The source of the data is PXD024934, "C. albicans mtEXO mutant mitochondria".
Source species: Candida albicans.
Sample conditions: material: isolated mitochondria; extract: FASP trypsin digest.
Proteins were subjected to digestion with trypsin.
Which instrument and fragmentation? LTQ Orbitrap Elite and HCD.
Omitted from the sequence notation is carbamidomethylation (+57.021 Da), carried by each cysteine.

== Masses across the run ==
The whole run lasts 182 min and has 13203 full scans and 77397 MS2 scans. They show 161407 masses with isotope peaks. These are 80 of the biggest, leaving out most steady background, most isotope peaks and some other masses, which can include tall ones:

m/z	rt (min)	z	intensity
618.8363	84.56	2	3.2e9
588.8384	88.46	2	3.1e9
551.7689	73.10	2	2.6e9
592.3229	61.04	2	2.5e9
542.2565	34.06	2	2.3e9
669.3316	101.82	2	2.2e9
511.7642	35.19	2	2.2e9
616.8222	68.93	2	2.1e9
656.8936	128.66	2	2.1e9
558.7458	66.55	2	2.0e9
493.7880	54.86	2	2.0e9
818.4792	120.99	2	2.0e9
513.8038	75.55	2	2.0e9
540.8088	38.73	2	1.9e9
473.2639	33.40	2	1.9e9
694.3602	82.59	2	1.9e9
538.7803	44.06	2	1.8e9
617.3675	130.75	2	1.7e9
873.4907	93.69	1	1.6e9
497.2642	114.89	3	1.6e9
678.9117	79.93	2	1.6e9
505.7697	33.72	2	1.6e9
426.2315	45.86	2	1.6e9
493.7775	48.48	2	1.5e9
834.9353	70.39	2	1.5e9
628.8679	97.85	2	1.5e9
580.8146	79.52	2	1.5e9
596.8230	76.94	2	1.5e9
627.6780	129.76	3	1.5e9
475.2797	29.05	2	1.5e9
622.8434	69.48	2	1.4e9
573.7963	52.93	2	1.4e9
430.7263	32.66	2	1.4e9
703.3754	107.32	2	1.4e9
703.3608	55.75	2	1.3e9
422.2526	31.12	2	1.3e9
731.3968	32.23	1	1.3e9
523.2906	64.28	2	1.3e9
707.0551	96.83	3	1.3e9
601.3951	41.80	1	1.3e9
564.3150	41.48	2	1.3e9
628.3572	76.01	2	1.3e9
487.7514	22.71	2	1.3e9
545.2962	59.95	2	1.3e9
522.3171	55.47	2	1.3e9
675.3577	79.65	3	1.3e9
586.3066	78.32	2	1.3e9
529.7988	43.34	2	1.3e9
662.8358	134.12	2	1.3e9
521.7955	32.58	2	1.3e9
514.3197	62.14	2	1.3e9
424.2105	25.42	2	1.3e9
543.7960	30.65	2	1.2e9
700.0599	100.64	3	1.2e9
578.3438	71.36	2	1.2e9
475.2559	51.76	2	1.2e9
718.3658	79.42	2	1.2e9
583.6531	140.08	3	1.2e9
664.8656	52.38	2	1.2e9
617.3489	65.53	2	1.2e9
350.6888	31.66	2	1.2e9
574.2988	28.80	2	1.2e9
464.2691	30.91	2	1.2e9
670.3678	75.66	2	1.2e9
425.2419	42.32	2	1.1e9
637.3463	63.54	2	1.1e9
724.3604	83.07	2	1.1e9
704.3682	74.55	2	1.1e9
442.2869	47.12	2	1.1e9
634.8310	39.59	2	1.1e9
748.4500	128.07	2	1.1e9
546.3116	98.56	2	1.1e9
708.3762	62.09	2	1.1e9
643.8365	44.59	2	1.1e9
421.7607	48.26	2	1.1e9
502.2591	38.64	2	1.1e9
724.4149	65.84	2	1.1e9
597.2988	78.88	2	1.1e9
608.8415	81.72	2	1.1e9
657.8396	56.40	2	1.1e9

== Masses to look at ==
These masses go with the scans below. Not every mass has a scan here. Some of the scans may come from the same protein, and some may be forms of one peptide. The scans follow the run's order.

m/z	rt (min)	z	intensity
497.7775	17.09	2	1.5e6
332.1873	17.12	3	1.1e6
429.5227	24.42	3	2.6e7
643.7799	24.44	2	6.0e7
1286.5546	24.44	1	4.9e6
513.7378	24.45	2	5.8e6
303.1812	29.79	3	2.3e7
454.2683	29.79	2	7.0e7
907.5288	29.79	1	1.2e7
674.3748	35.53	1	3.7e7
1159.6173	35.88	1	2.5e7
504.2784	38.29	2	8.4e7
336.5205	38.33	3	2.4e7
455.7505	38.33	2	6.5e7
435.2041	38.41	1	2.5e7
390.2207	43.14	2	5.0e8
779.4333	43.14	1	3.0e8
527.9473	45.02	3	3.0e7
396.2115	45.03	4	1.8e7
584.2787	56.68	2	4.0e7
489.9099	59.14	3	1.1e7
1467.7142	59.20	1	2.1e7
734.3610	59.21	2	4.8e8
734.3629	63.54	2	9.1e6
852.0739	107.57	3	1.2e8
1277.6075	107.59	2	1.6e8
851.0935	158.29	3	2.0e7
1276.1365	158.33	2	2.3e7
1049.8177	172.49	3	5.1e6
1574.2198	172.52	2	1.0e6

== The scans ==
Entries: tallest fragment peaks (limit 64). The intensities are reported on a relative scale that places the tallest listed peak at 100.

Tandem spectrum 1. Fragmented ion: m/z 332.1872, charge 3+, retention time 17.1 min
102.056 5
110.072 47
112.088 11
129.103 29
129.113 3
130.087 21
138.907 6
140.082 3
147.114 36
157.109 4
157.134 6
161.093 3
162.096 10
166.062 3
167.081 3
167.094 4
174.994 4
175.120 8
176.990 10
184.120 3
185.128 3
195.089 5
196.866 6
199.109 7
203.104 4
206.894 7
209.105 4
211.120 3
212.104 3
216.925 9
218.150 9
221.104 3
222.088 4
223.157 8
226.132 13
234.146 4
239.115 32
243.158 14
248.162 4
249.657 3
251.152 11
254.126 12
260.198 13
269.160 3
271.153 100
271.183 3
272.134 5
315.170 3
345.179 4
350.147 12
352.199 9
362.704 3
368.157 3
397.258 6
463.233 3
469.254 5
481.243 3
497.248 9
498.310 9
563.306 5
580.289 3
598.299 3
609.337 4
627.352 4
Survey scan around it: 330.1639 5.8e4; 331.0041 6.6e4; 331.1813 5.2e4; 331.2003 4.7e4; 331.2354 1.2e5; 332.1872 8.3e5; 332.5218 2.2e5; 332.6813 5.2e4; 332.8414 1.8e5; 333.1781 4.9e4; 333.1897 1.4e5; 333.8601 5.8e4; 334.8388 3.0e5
Ions assigned:
147.11 y_1
260.20 y_2
397.26 y_3
498.31 y_4
249.66 y_4++
627.35 y_5
362.70 y_6++
271.15 b_2
497.25 b_4
598.30 b_5
129.10 y_1-H2O
130.09 y_1-NH3
609.34 y_5-H2O
254.13 b_2-NH3
580.29 b_5-H2O
129.11 a_1
243.16 a_2
469.25 a_4
211.12 internal TH-CO
212.10 internal NP
221.10 internal TH-H2O
223.16 internal HL-CO
239.12 internal TH
251.15 internal HL
350.15 internal ETH-H2O
352.20 internal THL
368.16 internal ETH
481.24 internal ETHL
102.06 E immonium
110.07 H immonium
112.09 R-NH3 immonium
Candidate: RNPETHLK
Estimated confidence: secure, 99%
Next best: none found

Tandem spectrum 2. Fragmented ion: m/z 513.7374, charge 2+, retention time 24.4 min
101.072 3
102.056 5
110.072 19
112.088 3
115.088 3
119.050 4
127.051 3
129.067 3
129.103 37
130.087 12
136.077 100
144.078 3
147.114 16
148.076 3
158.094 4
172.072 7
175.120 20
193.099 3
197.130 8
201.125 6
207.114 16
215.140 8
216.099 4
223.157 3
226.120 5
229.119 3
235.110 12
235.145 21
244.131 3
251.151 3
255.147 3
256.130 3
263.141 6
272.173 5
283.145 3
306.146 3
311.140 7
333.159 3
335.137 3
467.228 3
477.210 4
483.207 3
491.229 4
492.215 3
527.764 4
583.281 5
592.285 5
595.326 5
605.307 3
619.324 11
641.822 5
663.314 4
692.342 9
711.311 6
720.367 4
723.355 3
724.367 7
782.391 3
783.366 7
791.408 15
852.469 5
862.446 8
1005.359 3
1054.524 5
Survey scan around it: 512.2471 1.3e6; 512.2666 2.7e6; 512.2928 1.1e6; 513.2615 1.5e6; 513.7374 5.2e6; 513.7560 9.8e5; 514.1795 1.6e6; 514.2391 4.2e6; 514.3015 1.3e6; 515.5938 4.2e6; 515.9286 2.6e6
Ions assigned:
147.11 y_1
605.31 y_5
692.34 y_6
172.07 b_2
335.14 b_3
129.10 y_1-H2O
130.09 y_1-NH3
144.08 a_2
110.07 H immonium
136.08 Y immonium
Candidate: NGYSGHTYK
Estimated confidence: uncertain, 55%
Next best: none found

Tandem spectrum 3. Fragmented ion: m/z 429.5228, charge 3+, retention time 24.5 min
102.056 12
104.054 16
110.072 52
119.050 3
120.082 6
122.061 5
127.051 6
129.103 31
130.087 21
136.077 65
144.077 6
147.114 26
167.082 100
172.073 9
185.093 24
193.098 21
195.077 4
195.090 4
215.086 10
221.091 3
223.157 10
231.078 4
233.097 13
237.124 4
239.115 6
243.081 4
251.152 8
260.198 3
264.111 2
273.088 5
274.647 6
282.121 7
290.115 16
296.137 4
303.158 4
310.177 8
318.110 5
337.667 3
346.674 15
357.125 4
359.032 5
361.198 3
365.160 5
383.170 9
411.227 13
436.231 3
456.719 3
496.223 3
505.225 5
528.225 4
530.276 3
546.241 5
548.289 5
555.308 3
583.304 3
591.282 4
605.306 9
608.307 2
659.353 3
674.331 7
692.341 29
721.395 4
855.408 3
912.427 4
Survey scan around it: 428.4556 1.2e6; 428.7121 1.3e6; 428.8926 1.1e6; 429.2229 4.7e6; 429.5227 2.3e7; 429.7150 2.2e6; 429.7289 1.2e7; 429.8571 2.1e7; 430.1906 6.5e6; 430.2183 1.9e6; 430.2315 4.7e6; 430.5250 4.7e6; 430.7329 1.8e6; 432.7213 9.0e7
Ions assigned:
147.11 y_1
310.18 y_2
411.23 y_3
548.29 y_4
274.65 y_4++
605.31 y_5
303.16 y_5++
692.34 y_6
346.67 y_6++
855.41 y_7
912.43 y_8
456.72 y_8++
129.10 y_1-H2O
130.09 y_1-NH3
530.28 y_4-H2O
674.33 y_6-H2O
337.67 y_6-H2O++
505.23 y_9-NH3++
243.08 b_2-H2O
357.13 b_3-H2O
102.06 a_1
233.10 a_2
144.08 internal NG-CO
172.07 internal NG
195.09 internal GH
239.12 internal HT
264.11 internal SGH-H2O
282.12 internal SGH
296.14 internal GHT
383.17 internal SGHT
104.05 M immonium
110.07 H immonium
136.08 Y immonium
Candidate: EMNGYSGHTYK
Estimated confidence: secure, 99%
Next best: none found

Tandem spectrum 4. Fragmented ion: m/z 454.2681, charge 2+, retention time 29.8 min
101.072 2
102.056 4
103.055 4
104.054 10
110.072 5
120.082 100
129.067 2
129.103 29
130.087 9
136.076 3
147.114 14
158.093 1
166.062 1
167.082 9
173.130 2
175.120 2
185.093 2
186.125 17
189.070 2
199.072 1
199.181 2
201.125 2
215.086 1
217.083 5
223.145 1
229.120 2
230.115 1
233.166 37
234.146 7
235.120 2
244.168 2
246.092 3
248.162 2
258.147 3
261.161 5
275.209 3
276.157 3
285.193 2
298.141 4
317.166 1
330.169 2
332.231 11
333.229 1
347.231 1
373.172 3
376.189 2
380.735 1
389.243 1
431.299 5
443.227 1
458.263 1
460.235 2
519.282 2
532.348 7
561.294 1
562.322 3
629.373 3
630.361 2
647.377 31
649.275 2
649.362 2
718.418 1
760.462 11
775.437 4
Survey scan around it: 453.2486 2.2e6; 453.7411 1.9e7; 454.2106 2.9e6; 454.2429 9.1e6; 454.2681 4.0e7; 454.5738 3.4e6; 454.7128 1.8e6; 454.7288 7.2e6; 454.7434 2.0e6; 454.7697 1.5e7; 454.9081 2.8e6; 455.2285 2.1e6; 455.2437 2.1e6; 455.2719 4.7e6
Ions assigned:
147.11 y_1
275.21 y_2
332.23 y_3
431.30 y_4
532.35 y_5
647.38 y_6
760.46 y_7
380.74 y_7++
261.16 b_2
376.19 b_3
129.10 y_1-H2O
130.09 y_1-NH3
233.17 a_2
173.13 internal TV-CO
186.13 internal GK
199.07 internal DT-H2O
201.13 internal TV
217.08 internal DT
229.12 internal LD
258.15 internal TVG
285.19 internal VGK
330.17 internal LDT
373.17 internal DTVG
120.08 F immonium
Candidate: FLDTVGKK
Estimated confidence: secure, 99%
Next best: none found

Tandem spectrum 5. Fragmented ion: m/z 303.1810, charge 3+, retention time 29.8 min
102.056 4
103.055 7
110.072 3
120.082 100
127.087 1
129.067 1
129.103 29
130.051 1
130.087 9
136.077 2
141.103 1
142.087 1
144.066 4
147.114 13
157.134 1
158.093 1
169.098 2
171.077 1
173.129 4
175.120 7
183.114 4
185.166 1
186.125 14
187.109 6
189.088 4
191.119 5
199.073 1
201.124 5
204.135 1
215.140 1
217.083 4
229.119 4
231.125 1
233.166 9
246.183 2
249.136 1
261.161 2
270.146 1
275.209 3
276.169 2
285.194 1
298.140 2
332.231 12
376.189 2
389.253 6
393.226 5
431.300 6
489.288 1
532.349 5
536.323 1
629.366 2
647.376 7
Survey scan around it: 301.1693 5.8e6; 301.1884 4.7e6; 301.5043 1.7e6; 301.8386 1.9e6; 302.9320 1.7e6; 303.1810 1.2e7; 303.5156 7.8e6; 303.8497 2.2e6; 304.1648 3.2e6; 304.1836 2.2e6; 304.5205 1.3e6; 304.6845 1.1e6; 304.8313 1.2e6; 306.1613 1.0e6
The same neutral mass as scan 4, at another charge and at about the same time. Recurring here: scan 4's b_2, b_3, y_1, y_2, y_3, y_4, y_5 and y_6.
Ions assigned:
147.11 y_1
275.21 y_2
332.23 y_3
431.30 y_4
532.35 y_5
647.38 y_6
261.16 b_2
376.19 b_3
129.10 y_1-H2O
130.09 y_1-NH3
629.37 y_6-H2O
233.17 a_2
173.13 internal TV-CO
183.11 internal TV-H2O
186.13 internal GK
189.09 internal DT-CO
199.07 internal DT-H2O
201.12 internal TV
217.08 internal DT
229.12 internal LD
285.19 internal VGK
120.08 F immonium
Candidate: FLDTVGKK
Estimated confidence: secure, 99%
Next best: none found

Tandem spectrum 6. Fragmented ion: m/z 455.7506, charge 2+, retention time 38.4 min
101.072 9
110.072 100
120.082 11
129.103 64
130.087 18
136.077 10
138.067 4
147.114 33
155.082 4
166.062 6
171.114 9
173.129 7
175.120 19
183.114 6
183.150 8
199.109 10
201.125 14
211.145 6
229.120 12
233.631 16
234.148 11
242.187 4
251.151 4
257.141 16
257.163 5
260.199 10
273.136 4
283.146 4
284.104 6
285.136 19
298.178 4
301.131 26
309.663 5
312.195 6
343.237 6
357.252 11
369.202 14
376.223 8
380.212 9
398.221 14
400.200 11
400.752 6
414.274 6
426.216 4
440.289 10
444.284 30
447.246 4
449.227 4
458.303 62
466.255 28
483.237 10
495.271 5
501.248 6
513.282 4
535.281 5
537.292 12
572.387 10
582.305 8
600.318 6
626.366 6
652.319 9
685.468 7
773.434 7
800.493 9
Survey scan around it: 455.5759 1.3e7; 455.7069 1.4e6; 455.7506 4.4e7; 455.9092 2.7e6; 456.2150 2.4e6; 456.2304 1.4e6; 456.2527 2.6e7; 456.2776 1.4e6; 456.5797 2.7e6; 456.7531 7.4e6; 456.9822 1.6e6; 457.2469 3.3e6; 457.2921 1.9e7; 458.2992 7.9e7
Ions assigned:
147.11 y_1
376.22 y_3
513.28 y_4
257.14 y_4++
626.37 y_5
773.43 y_6
285.14 b_2
398.22 b_3
535.28 b_4
129.10 y_1-H2O
130.09 y_1-NH3
257.16 y_2-H2O
495.27 y_4-H2O
380.21 b_3-H2O
309.66 b_5-H2O++
101.07 Q immonium
110.07 H immonium
120.08 F immonium
Candidate: HFIHTQK
Estimated confidence: secure, 98%
Next best: none found

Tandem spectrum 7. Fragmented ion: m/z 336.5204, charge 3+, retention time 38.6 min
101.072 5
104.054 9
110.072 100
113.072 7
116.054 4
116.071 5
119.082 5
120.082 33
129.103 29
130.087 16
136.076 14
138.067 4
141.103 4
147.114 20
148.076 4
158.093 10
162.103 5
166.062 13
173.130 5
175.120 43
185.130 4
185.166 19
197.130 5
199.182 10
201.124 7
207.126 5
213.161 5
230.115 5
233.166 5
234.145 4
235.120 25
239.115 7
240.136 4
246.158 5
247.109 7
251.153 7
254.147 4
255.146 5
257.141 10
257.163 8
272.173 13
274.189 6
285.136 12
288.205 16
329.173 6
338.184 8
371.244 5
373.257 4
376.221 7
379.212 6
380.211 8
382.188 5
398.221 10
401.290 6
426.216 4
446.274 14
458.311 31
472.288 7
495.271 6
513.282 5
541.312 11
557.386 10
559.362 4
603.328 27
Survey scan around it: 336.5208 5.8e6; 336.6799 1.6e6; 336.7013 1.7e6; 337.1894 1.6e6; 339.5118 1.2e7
Compared with scan 6, the neutral mass is about 97.05 Da heavier. The two peak together, so the shorter may have broken off the longer in the ion source. The peaks in common include that scan's y_1, y_3, y_4 and y_4++. Moved by the same mass: that scan's b_2 to 382.19 (b_3 here), b_3 to 495.27 (b_4 here).
Ions assigned:
147.11 y_1
376.22 y_3
513.28 y_4
257.14 y_4++
235.12 b_2
382.19 b_3
495.27 b_4
129.10 y_1-H2O
130.09 y_1-NH3
257.16 y_2-H2O
207.13 a_2
398.22 internal HFI
101.07 Q immonium
110.07 H immonium
120.08 F immonium
Candidate: PHFIHTQK
Estimated confidence: probable, 95%
Next best: none found

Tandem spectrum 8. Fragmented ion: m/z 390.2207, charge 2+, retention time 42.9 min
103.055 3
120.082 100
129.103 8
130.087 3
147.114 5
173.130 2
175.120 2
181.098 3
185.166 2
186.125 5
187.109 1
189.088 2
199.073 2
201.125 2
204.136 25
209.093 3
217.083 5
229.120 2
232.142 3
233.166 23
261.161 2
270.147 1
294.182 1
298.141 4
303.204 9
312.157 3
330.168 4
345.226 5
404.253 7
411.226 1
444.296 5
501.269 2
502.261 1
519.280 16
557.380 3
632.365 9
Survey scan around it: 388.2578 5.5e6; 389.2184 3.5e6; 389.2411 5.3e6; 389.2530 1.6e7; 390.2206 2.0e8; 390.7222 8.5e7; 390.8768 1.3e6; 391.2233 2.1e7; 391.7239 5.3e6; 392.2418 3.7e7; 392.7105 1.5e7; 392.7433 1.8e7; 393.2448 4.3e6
Compared with scan 5, the neutral mass is about 128.09 Da lighter. Recurring here: that scan's b_2 and y_1. Moved by the same mass: that scan's y_3 to 204.14 (y_2 here), y_4 to 303.20 (y_3 here), y_5 to 404.25 (y_4 here), y_6 to 519.28 (y_5 here).
Ions assigned:
147.11 y_1
204.14 y_2
303.20 y_3
404.25 y_4
519.28 y_5
632.37 y_6
261.16 b_2
129.10 y_1-H2O
130.09 y_1-NH3
186.13 y_2-H2O
187.11 y_2-NH3
501.27 y_5-H2O
233.17 a_2
173.13 internal TV-CO
189.09 internal DT-CO
199.07 internal DT-H2O
201.13 internal TV
217.08 internal DT
229.12 internal LD
312.16 internal LDT-H2O
330.17 internal LDT
120.08 F immonium
Candidate: FLDTVGK
Estimated confidence: secure, 99%
Next best: none found

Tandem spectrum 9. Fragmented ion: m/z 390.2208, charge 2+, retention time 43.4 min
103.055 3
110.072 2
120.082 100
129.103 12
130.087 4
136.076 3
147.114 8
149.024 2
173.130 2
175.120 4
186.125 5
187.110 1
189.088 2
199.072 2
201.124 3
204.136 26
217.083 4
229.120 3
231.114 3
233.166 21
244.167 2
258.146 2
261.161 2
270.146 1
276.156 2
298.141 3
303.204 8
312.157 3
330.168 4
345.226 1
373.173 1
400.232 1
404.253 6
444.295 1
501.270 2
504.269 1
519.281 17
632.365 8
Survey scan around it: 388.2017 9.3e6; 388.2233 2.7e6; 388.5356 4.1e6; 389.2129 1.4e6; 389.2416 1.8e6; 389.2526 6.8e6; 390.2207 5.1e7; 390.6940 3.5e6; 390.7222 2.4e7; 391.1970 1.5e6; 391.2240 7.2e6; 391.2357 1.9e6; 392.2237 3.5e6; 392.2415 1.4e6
Same precursor as scan 8. Shared peaks include scan 8's b_2, y_1, y_2, y_3, y_4, y_5 and y_6.
Ions assigned:
147.11 y_1
204.14 y_2
303.20 y_3
404.25 y_4
519.28 y_5
632.37 y_6
261.16 b_2
129.10 y_1-H2O
130.09 y_1-NH3
186.13 y_2-H2O
187.11 y_2-NH3
501.27 y_5-H2O
233.17 a_2
173.13 internal TV-CO
189.09 internal DT-CO
199.07 internal DT-H2O
201.12 internal TV
217.08 internal DT
229.12 internal LD
258.15 internal TVG
312.16 internal LDT-H2O
330.17 internal LDT
373.17 internal DTVG
120.08 F immonium
Candidate: FLDTVGK
Estimated confidence: secure, 99%
Next best: none found

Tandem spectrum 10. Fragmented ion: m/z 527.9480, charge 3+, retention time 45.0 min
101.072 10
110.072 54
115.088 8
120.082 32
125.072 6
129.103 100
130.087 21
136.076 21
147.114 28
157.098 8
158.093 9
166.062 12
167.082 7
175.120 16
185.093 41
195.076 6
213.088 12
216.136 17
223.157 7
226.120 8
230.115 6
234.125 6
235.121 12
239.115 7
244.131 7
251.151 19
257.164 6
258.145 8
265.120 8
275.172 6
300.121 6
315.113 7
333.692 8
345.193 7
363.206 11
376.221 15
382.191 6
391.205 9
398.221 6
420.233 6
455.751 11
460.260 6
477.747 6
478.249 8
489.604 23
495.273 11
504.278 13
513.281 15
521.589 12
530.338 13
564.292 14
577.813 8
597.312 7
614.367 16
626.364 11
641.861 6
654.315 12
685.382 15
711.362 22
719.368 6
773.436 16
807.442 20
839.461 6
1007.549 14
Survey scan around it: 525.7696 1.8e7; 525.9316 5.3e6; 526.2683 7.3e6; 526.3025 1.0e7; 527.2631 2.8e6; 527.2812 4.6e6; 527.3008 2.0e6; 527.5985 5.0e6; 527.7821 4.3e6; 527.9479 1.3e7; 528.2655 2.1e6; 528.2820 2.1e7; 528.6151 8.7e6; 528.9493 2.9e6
Against scan 7, this peptide measures about 574.28 Da heavier. Shared peaks include scan 7's y_1, y_3 and y_4.
Ions assigned:
147.11 y_1
275.17 y_2
376.22 y_3
513.28 y_4
626.36 y_5
773.44 y_6
455.75 y_7++
1007.55 y_8
504.28 y_8++
577.81 y_9++
641.86 y_10++
685.38 y_11++
489.60 y_12+++
213.09 b_2
300.12 b_3
129.10 y_1-H2O
130.09 y_1-NH3
257.16 y_2-H2O
258.15 y_2-NH3
495.27 y_4-H2O
195.08 b_2-H2O
185.09 a_2
216.14 internal SK
223.16 internal IH-CO
230.12 internal TQ
235.12 internal PH
239.12 internal HT
251.15 internal IH
345.19 internal SKF-H2O
363.21 internal SKF
382.19 internal FPH
398.22 internal HFI
460.26 internal PSKF
101.07 Q immonium
110.07 H immonium
120.08 F immonium
Candidate: DPSKFPHFIHTQK
Estimated confidence: secure, 99%
Next best: none found

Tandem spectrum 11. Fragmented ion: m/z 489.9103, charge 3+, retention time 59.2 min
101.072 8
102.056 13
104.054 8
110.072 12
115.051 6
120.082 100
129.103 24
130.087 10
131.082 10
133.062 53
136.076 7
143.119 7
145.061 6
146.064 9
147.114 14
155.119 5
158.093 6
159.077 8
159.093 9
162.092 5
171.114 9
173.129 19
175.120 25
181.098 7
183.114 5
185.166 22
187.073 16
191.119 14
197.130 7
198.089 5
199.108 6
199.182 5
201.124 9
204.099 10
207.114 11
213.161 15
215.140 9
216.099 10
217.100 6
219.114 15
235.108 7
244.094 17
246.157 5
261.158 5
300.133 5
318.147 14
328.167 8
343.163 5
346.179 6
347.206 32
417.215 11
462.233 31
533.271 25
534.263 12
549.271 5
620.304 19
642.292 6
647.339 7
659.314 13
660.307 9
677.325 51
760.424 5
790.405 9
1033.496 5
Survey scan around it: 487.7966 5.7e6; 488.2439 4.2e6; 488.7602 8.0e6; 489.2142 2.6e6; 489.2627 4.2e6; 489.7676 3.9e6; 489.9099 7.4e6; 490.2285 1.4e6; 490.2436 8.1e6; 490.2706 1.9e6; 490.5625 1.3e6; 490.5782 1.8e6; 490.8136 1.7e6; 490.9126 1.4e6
Ions assigned:
175.12 y_1
246.16 y_2
347.21 y_3
462.23 y_4
533.27 y_5
620.30 y_6
677.33 y_7
790.41 y_8
1033.50 y_11
235.11 b_2
549.27 b_6
158.09 y_1-NH3
659.31 y_7-H2O
217.10 b_2-H2O
318.15 b_3-H2O
417.22 b_4-H2O
660.31 b_7-H2O
207.11 a_2
115.05 internal GG
131.08 internal SA-CO
143.12 internal LG-CO
145.06 internal GS
159.08 internal SA
171.11 internal LG
173.13 internal TV-CO
183.11 internal TV-H2O
187.07 internal GE
198.09 internal GSA-H2O
201.12 internal TV
216.10 internal GSA
244.09 internal GGE
343.16 internal VGGE
102.06 E immonium
120.08 F immonium
Candidate: FSTVGGELGSADTAR
Estimated confidence: secure, 99%
Next best: none found

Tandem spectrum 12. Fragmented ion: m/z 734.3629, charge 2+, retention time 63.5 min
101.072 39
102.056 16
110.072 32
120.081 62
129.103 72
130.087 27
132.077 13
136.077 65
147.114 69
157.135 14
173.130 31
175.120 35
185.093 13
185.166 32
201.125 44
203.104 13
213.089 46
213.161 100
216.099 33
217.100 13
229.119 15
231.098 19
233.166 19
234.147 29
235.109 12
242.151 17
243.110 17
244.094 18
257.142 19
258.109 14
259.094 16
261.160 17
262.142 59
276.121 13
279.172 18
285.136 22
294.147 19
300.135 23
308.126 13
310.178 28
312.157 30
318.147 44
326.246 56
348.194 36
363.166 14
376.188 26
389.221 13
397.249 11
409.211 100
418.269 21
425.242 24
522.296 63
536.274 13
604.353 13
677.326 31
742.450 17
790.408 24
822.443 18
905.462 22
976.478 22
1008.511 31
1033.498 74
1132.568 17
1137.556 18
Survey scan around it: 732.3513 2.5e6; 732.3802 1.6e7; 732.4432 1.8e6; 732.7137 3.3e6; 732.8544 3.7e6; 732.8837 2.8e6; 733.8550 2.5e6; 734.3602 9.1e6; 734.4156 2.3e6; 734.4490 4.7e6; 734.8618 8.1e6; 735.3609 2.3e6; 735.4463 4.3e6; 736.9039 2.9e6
Same neutral mass as scan 11, in a different charge state, but 4 min later. Shared peaks include that scan's b_2, y_1, y_7, y_8 and y_11.
Ions assigned:
175.12 y_1
677.33 y_7
790.41 y_8
976.48 y_10
1033.50 y_11
1132.57 y_12
235.11 b_2
217.10 b_2-H2O
318.15 b_3-H2O
102.06 E immonium
120.08 F immonium
Candidate: FSTVGGELGSADTAR
Estimated confidence: secure, 99%
Next best: none found

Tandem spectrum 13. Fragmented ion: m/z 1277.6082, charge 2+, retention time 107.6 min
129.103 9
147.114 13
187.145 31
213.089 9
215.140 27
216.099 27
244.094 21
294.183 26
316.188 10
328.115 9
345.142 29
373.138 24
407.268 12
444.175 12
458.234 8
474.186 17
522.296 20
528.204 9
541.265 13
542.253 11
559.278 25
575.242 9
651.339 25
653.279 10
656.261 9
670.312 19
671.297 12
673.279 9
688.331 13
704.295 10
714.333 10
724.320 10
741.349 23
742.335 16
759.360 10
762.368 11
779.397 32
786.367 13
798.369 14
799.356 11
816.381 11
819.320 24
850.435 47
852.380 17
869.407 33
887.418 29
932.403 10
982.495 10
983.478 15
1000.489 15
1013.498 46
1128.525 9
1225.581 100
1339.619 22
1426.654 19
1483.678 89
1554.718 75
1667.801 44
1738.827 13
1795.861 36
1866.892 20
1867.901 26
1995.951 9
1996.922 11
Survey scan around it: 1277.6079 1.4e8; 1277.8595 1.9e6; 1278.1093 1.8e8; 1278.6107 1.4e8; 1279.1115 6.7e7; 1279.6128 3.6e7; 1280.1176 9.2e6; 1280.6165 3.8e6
Ions assigned:
147.11 y_1
294.18 y_2
407.27 y_3
522.30 y_4
651.34 y_5
779.40 y_6
850.44 y_7
1013.50 y_8
1128.53 y_9
1225.58 y_10
1339.62 y_11
1426.65 y_12
1483.68 y_13
742.34 y_13++
1554.72 y_14
1667.80 y_15
1738.83 y_16
1795.86 y_17
1866.89 y_18
1995.95 y_19
215.14 b_2
316.19 b_3
559.28 b_5
759.36 b_7
816.38 b_8
887.42 b_9
1000.49 b_10
129.10 y_1-H2O
762.37 y_6-NH3
541.27 b_5-H2O
542.25 b_5-NH3
670.31 b_6-H2O
671.30 b_6-NH3
741.35 b_7-H2O
798.37 b_8-H2O
799.36 b_8-NH3
869.41 b_9-H2O
982.50 b_10-H2O
983.48 b_10-NH3
187.15 a_2
213.09 internal PD
216.10 internal TN
244.09 internal NE
345.14 internal TNE
373.14 internal NEE
444.18 internal NEEA
474.19 internal TNEE
704.30 internal PDYAQE
1867.90 y_18 isotope
Candidate: TLTNEEAGALAGSNPDYAQEDLFK
Estimated confidence: secure, 99%
Next best: none found

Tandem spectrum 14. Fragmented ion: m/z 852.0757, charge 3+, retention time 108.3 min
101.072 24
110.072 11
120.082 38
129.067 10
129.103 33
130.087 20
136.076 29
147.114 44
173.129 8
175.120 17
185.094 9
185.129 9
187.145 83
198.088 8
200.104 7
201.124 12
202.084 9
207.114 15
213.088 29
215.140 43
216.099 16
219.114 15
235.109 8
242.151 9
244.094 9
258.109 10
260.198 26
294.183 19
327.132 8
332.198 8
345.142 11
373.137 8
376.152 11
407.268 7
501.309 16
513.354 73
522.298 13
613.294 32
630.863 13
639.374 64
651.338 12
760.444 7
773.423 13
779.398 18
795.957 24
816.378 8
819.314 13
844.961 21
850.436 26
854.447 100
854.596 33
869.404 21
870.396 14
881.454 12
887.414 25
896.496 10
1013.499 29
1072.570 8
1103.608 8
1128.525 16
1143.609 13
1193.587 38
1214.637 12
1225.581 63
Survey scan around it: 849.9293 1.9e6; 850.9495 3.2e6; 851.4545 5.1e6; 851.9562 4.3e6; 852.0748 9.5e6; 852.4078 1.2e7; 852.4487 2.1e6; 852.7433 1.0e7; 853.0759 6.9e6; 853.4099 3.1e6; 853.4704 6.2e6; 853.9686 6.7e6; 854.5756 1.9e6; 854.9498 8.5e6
The same neutral mass as scan 13, at another charge. The peaks in common include scan 13's y_3, y_4, y_5, y_6, y_7, y_8, y_9 and y_10.
Ions assigned:
147.11 y_1
294.18 y_2
407.27 y_3
522.30 y_4
651.34 y_5
779.40 y_6
850.44 y_7
1013.50 y_8
1128.53 y_9
1225.58 y_10
613.29 y_10++
215.14 b_2
816.38 b_8
887.41 b_9
129.10 y_1-H2O
130.09 y_1-NH3
869.40 b_9-H2O
870.40 b_9-NH3
187.15 a_2
129.07 internal AG
185.09 internal PD-CO
185.13 internal AL
198.09 internal TN-H2O
200.10 internal AQ
202.08 internal SN
207.11 internal YA-CO
213.09 internal PD
216.10 internal TN
235.11 internal YA
242.15 internal GAL
244.09 internal NE
258.11 internal QE
327.13 internal NPD
345.14 internal TNE
373.14 internal NEE
376.15 internal PDY
101.07 Q immonium
120.08 F immonium
136.08 Y immonium
Candidate: TLTNEEAGALAGSNPDYAQEDLFK
Estimated confidence: secure, 99%
Next best: none found

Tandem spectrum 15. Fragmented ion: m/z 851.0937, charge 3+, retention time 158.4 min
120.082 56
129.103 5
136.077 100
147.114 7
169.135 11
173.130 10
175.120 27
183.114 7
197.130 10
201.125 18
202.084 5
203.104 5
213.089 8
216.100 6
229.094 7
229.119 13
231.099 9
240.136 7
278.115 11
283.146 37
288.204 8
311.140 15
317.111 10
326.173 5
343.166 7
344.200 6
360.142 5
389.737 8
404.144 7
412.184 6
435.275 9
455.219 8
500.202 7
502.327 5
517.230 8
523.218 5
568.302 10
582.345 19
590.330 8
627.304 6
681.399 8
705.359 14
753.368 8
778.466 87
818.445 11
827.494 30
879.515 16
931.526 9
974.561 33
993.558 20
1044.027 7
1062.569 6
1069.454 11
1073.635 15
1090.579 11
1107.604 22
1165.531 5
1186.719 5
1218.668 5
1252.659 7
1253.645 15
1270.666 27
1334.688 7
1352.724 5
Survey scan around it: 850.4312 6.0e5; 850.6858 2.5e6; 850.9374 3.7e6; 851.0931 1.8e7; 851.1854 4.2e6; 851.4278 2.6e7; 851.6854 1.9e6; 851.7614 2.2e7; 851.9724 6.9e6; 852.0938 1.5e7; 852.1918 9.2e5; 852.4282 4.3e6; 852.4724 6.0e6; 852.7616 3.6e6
Ions assigned:
175.12 y_1
288.20 y_2
435.28 y_3
582.35 y_4
778.47 y_6
389.74 y_6++
879.52 y_7
993.56 y_8
1107.60 y_9
1270.67 y_10
311.14 b_2
1069.45 b_9
1090.58 y_9-NH3
1252.66 y_10-H2O
1253.65 y_10-NH3
523.22 b_4-H2O
283.15 a_2
169.14 internal PV-CO
197.13 internal PV
203.10 internal TE-CO
213.09 internal TE-H2O
216.10 internal NT
229.09 internal NN
231.10 internal TE
278.12 internal YN
343.17 internal NLD
344.20 internal PVF
360.14 internal TEE
120.08 F immonium
136.08 Y immonium
Candidate: FYTEEGNLDLVYNNTPVFFIR
Estimated confidence: secure, 99%
Next best: none found
Probably mixed in: EVAQEYPDVSLDFELLDNTSLR (3+), giving b_2 229.12, y_5 590.33, y_6 705.36, y_7 818.45, y_8 931.53

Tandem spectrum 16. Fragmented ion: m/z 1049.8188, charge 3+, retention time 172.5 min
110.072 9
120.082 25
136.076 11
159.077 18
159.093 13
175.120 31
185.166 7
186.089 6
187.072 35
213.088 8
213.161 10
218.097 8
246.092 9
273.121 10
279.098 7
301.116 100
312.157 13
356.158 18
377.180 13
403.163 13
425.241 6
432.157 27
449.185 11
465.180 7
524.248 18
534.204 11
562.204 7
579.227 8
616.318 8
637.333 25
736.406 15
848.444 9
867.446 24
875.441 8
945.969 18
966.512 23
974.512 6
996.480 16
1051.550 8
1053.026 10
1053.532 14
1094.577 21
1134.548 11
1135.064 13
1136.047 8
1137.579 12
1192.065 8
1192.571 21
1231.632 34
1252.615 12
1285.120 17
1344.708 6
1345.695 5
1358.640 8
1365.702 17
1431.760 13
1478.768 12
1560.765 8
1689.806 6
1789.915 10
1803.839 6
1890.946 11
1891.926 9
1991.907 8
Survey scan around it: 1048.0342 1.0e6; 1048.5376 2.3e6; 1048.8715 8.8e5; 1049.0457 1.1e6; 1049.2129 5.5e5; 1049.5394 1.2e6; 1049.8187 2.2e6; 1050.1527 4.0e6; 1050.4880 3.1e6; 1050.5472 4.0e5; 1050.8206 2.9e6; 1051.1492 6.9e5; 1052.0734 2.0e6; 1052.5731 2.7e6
Ions assigned:
175.12 y_1
377.18 y_3
524.25 y_4
637.33 y_5
736.41 y_6
867.45 y_7
966.51 y_8
1094.58 y_9
1231.63 y_10
616.32 y_10++
1344.71 y_11
1431.76 y_12
1560.77 y_13
1689.81 y_14
1890.95 y_16
945.97 y_16++
996.48 y_17++
1053.03 y_18++
1134.55 y_19++
1192.07 y_20++
1285.12 y_21++
1358.64 y_22++
187.07 b_2
301.12 b_3
432.16 b_4
579.23 b_5
562.20 b_5-NH3
159.08 a_2
273.12 a_3
185.17 internal VL-CO
186.09 internal AN
213.16 internal VL
218.10 internal NM-CO
246.09 internal NM
279.10 internal DY
449.19 internal FWD
465.18 internal WDY
110.07 H immonium
120.08 F immonium
136.08 Y immonium
159.09 W immonium
1053.53 y_18++ isotope
1192.57 y_20++ isotope
Candidate: DANMFWDYLTSNEESIHQVMVLFSDR
Estimated confidence: secure, 99%
Next best: none found

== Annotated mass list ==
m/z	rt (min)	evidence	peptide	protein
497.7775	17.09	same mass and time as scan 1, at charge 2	RNPETHLK	CAT1
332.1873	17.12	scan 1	RNPETHLK	CAT1
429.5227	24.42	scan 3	EMNGYSGHTYK	CAT1
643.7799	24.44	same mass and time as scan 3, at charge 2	EMNGYSGHTYK	CAT1
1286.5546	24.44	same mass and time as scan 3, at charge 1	EMNGYSGHTYK	CAT1
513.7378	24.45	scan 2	NGYSGHTYK (uncertain)	CAT1, if the peptide is right
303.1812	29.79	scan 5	FLDTVGKK	CAT1
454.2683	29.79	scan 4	FLDTVGKK	CAT1
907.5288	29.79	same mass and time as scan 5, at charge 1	FLDTVGKK	CAT1
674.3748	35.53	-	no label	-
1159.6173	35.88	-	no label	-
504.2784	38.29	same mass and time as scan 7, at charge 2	PHFIHTQK	CAT1
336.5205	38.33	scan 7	PHFIHTQK	CAT1
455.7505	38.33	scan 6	HFIHTQK	CAT1
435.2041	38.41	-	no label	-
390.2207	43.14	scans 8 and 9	FLDTVGK	CAT1
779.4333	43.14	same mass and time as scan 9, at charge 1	FLDTVGK	CAT1
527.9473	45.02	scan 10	DPSKFPHFIHTQK	CAT1
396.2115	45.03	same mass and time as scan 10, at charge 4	DPSKFPHFIHTQK	CAT1
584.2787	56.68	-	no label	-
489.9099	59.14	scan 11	FSTVGGELGSADTAR	CAT1
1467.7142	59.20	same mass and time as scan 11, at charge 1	FSTVGGELGSADTAR	CAT1
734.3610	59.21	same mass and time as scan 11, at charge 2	FSTVGGELGSADTAR	CAT1
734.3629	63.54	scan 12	FSTVGGELGSADTAR	CAT1
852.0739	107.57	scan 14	TLTNEEAGALAGSNPDYAQEDLFK	CAT1
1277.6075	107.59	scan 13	TLTNEEAGALAGSNPDYAQEDLFK	CAT1
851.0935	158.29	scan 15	FYTEEGNLDLVYNNTPVFFIR	CAT1
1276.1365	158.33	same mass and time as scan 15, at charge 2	FYTEEGNLDLVYNNTPVFFIR	CAT1
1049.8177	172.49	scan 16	DANMFWDYLTSNEESIHQVMVLFSDR	CAT1
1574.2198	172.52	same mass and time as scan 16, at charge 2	DANMFWDYLTSNEESIHQVMVLFSDR	CAT1

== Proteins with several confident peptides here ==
- Scans 1, 3, 4, 5, 6, 7, 8, 9, 10, 11, 12, 13, 14, 15 and 16: 11 peptides of Peroxisomal catalase (CAT1, O13289). These scans cover residues 77-84, 91-105, 114-181, 189-199 and 222-245 of its 485 residues. Scan 2 may belong here too.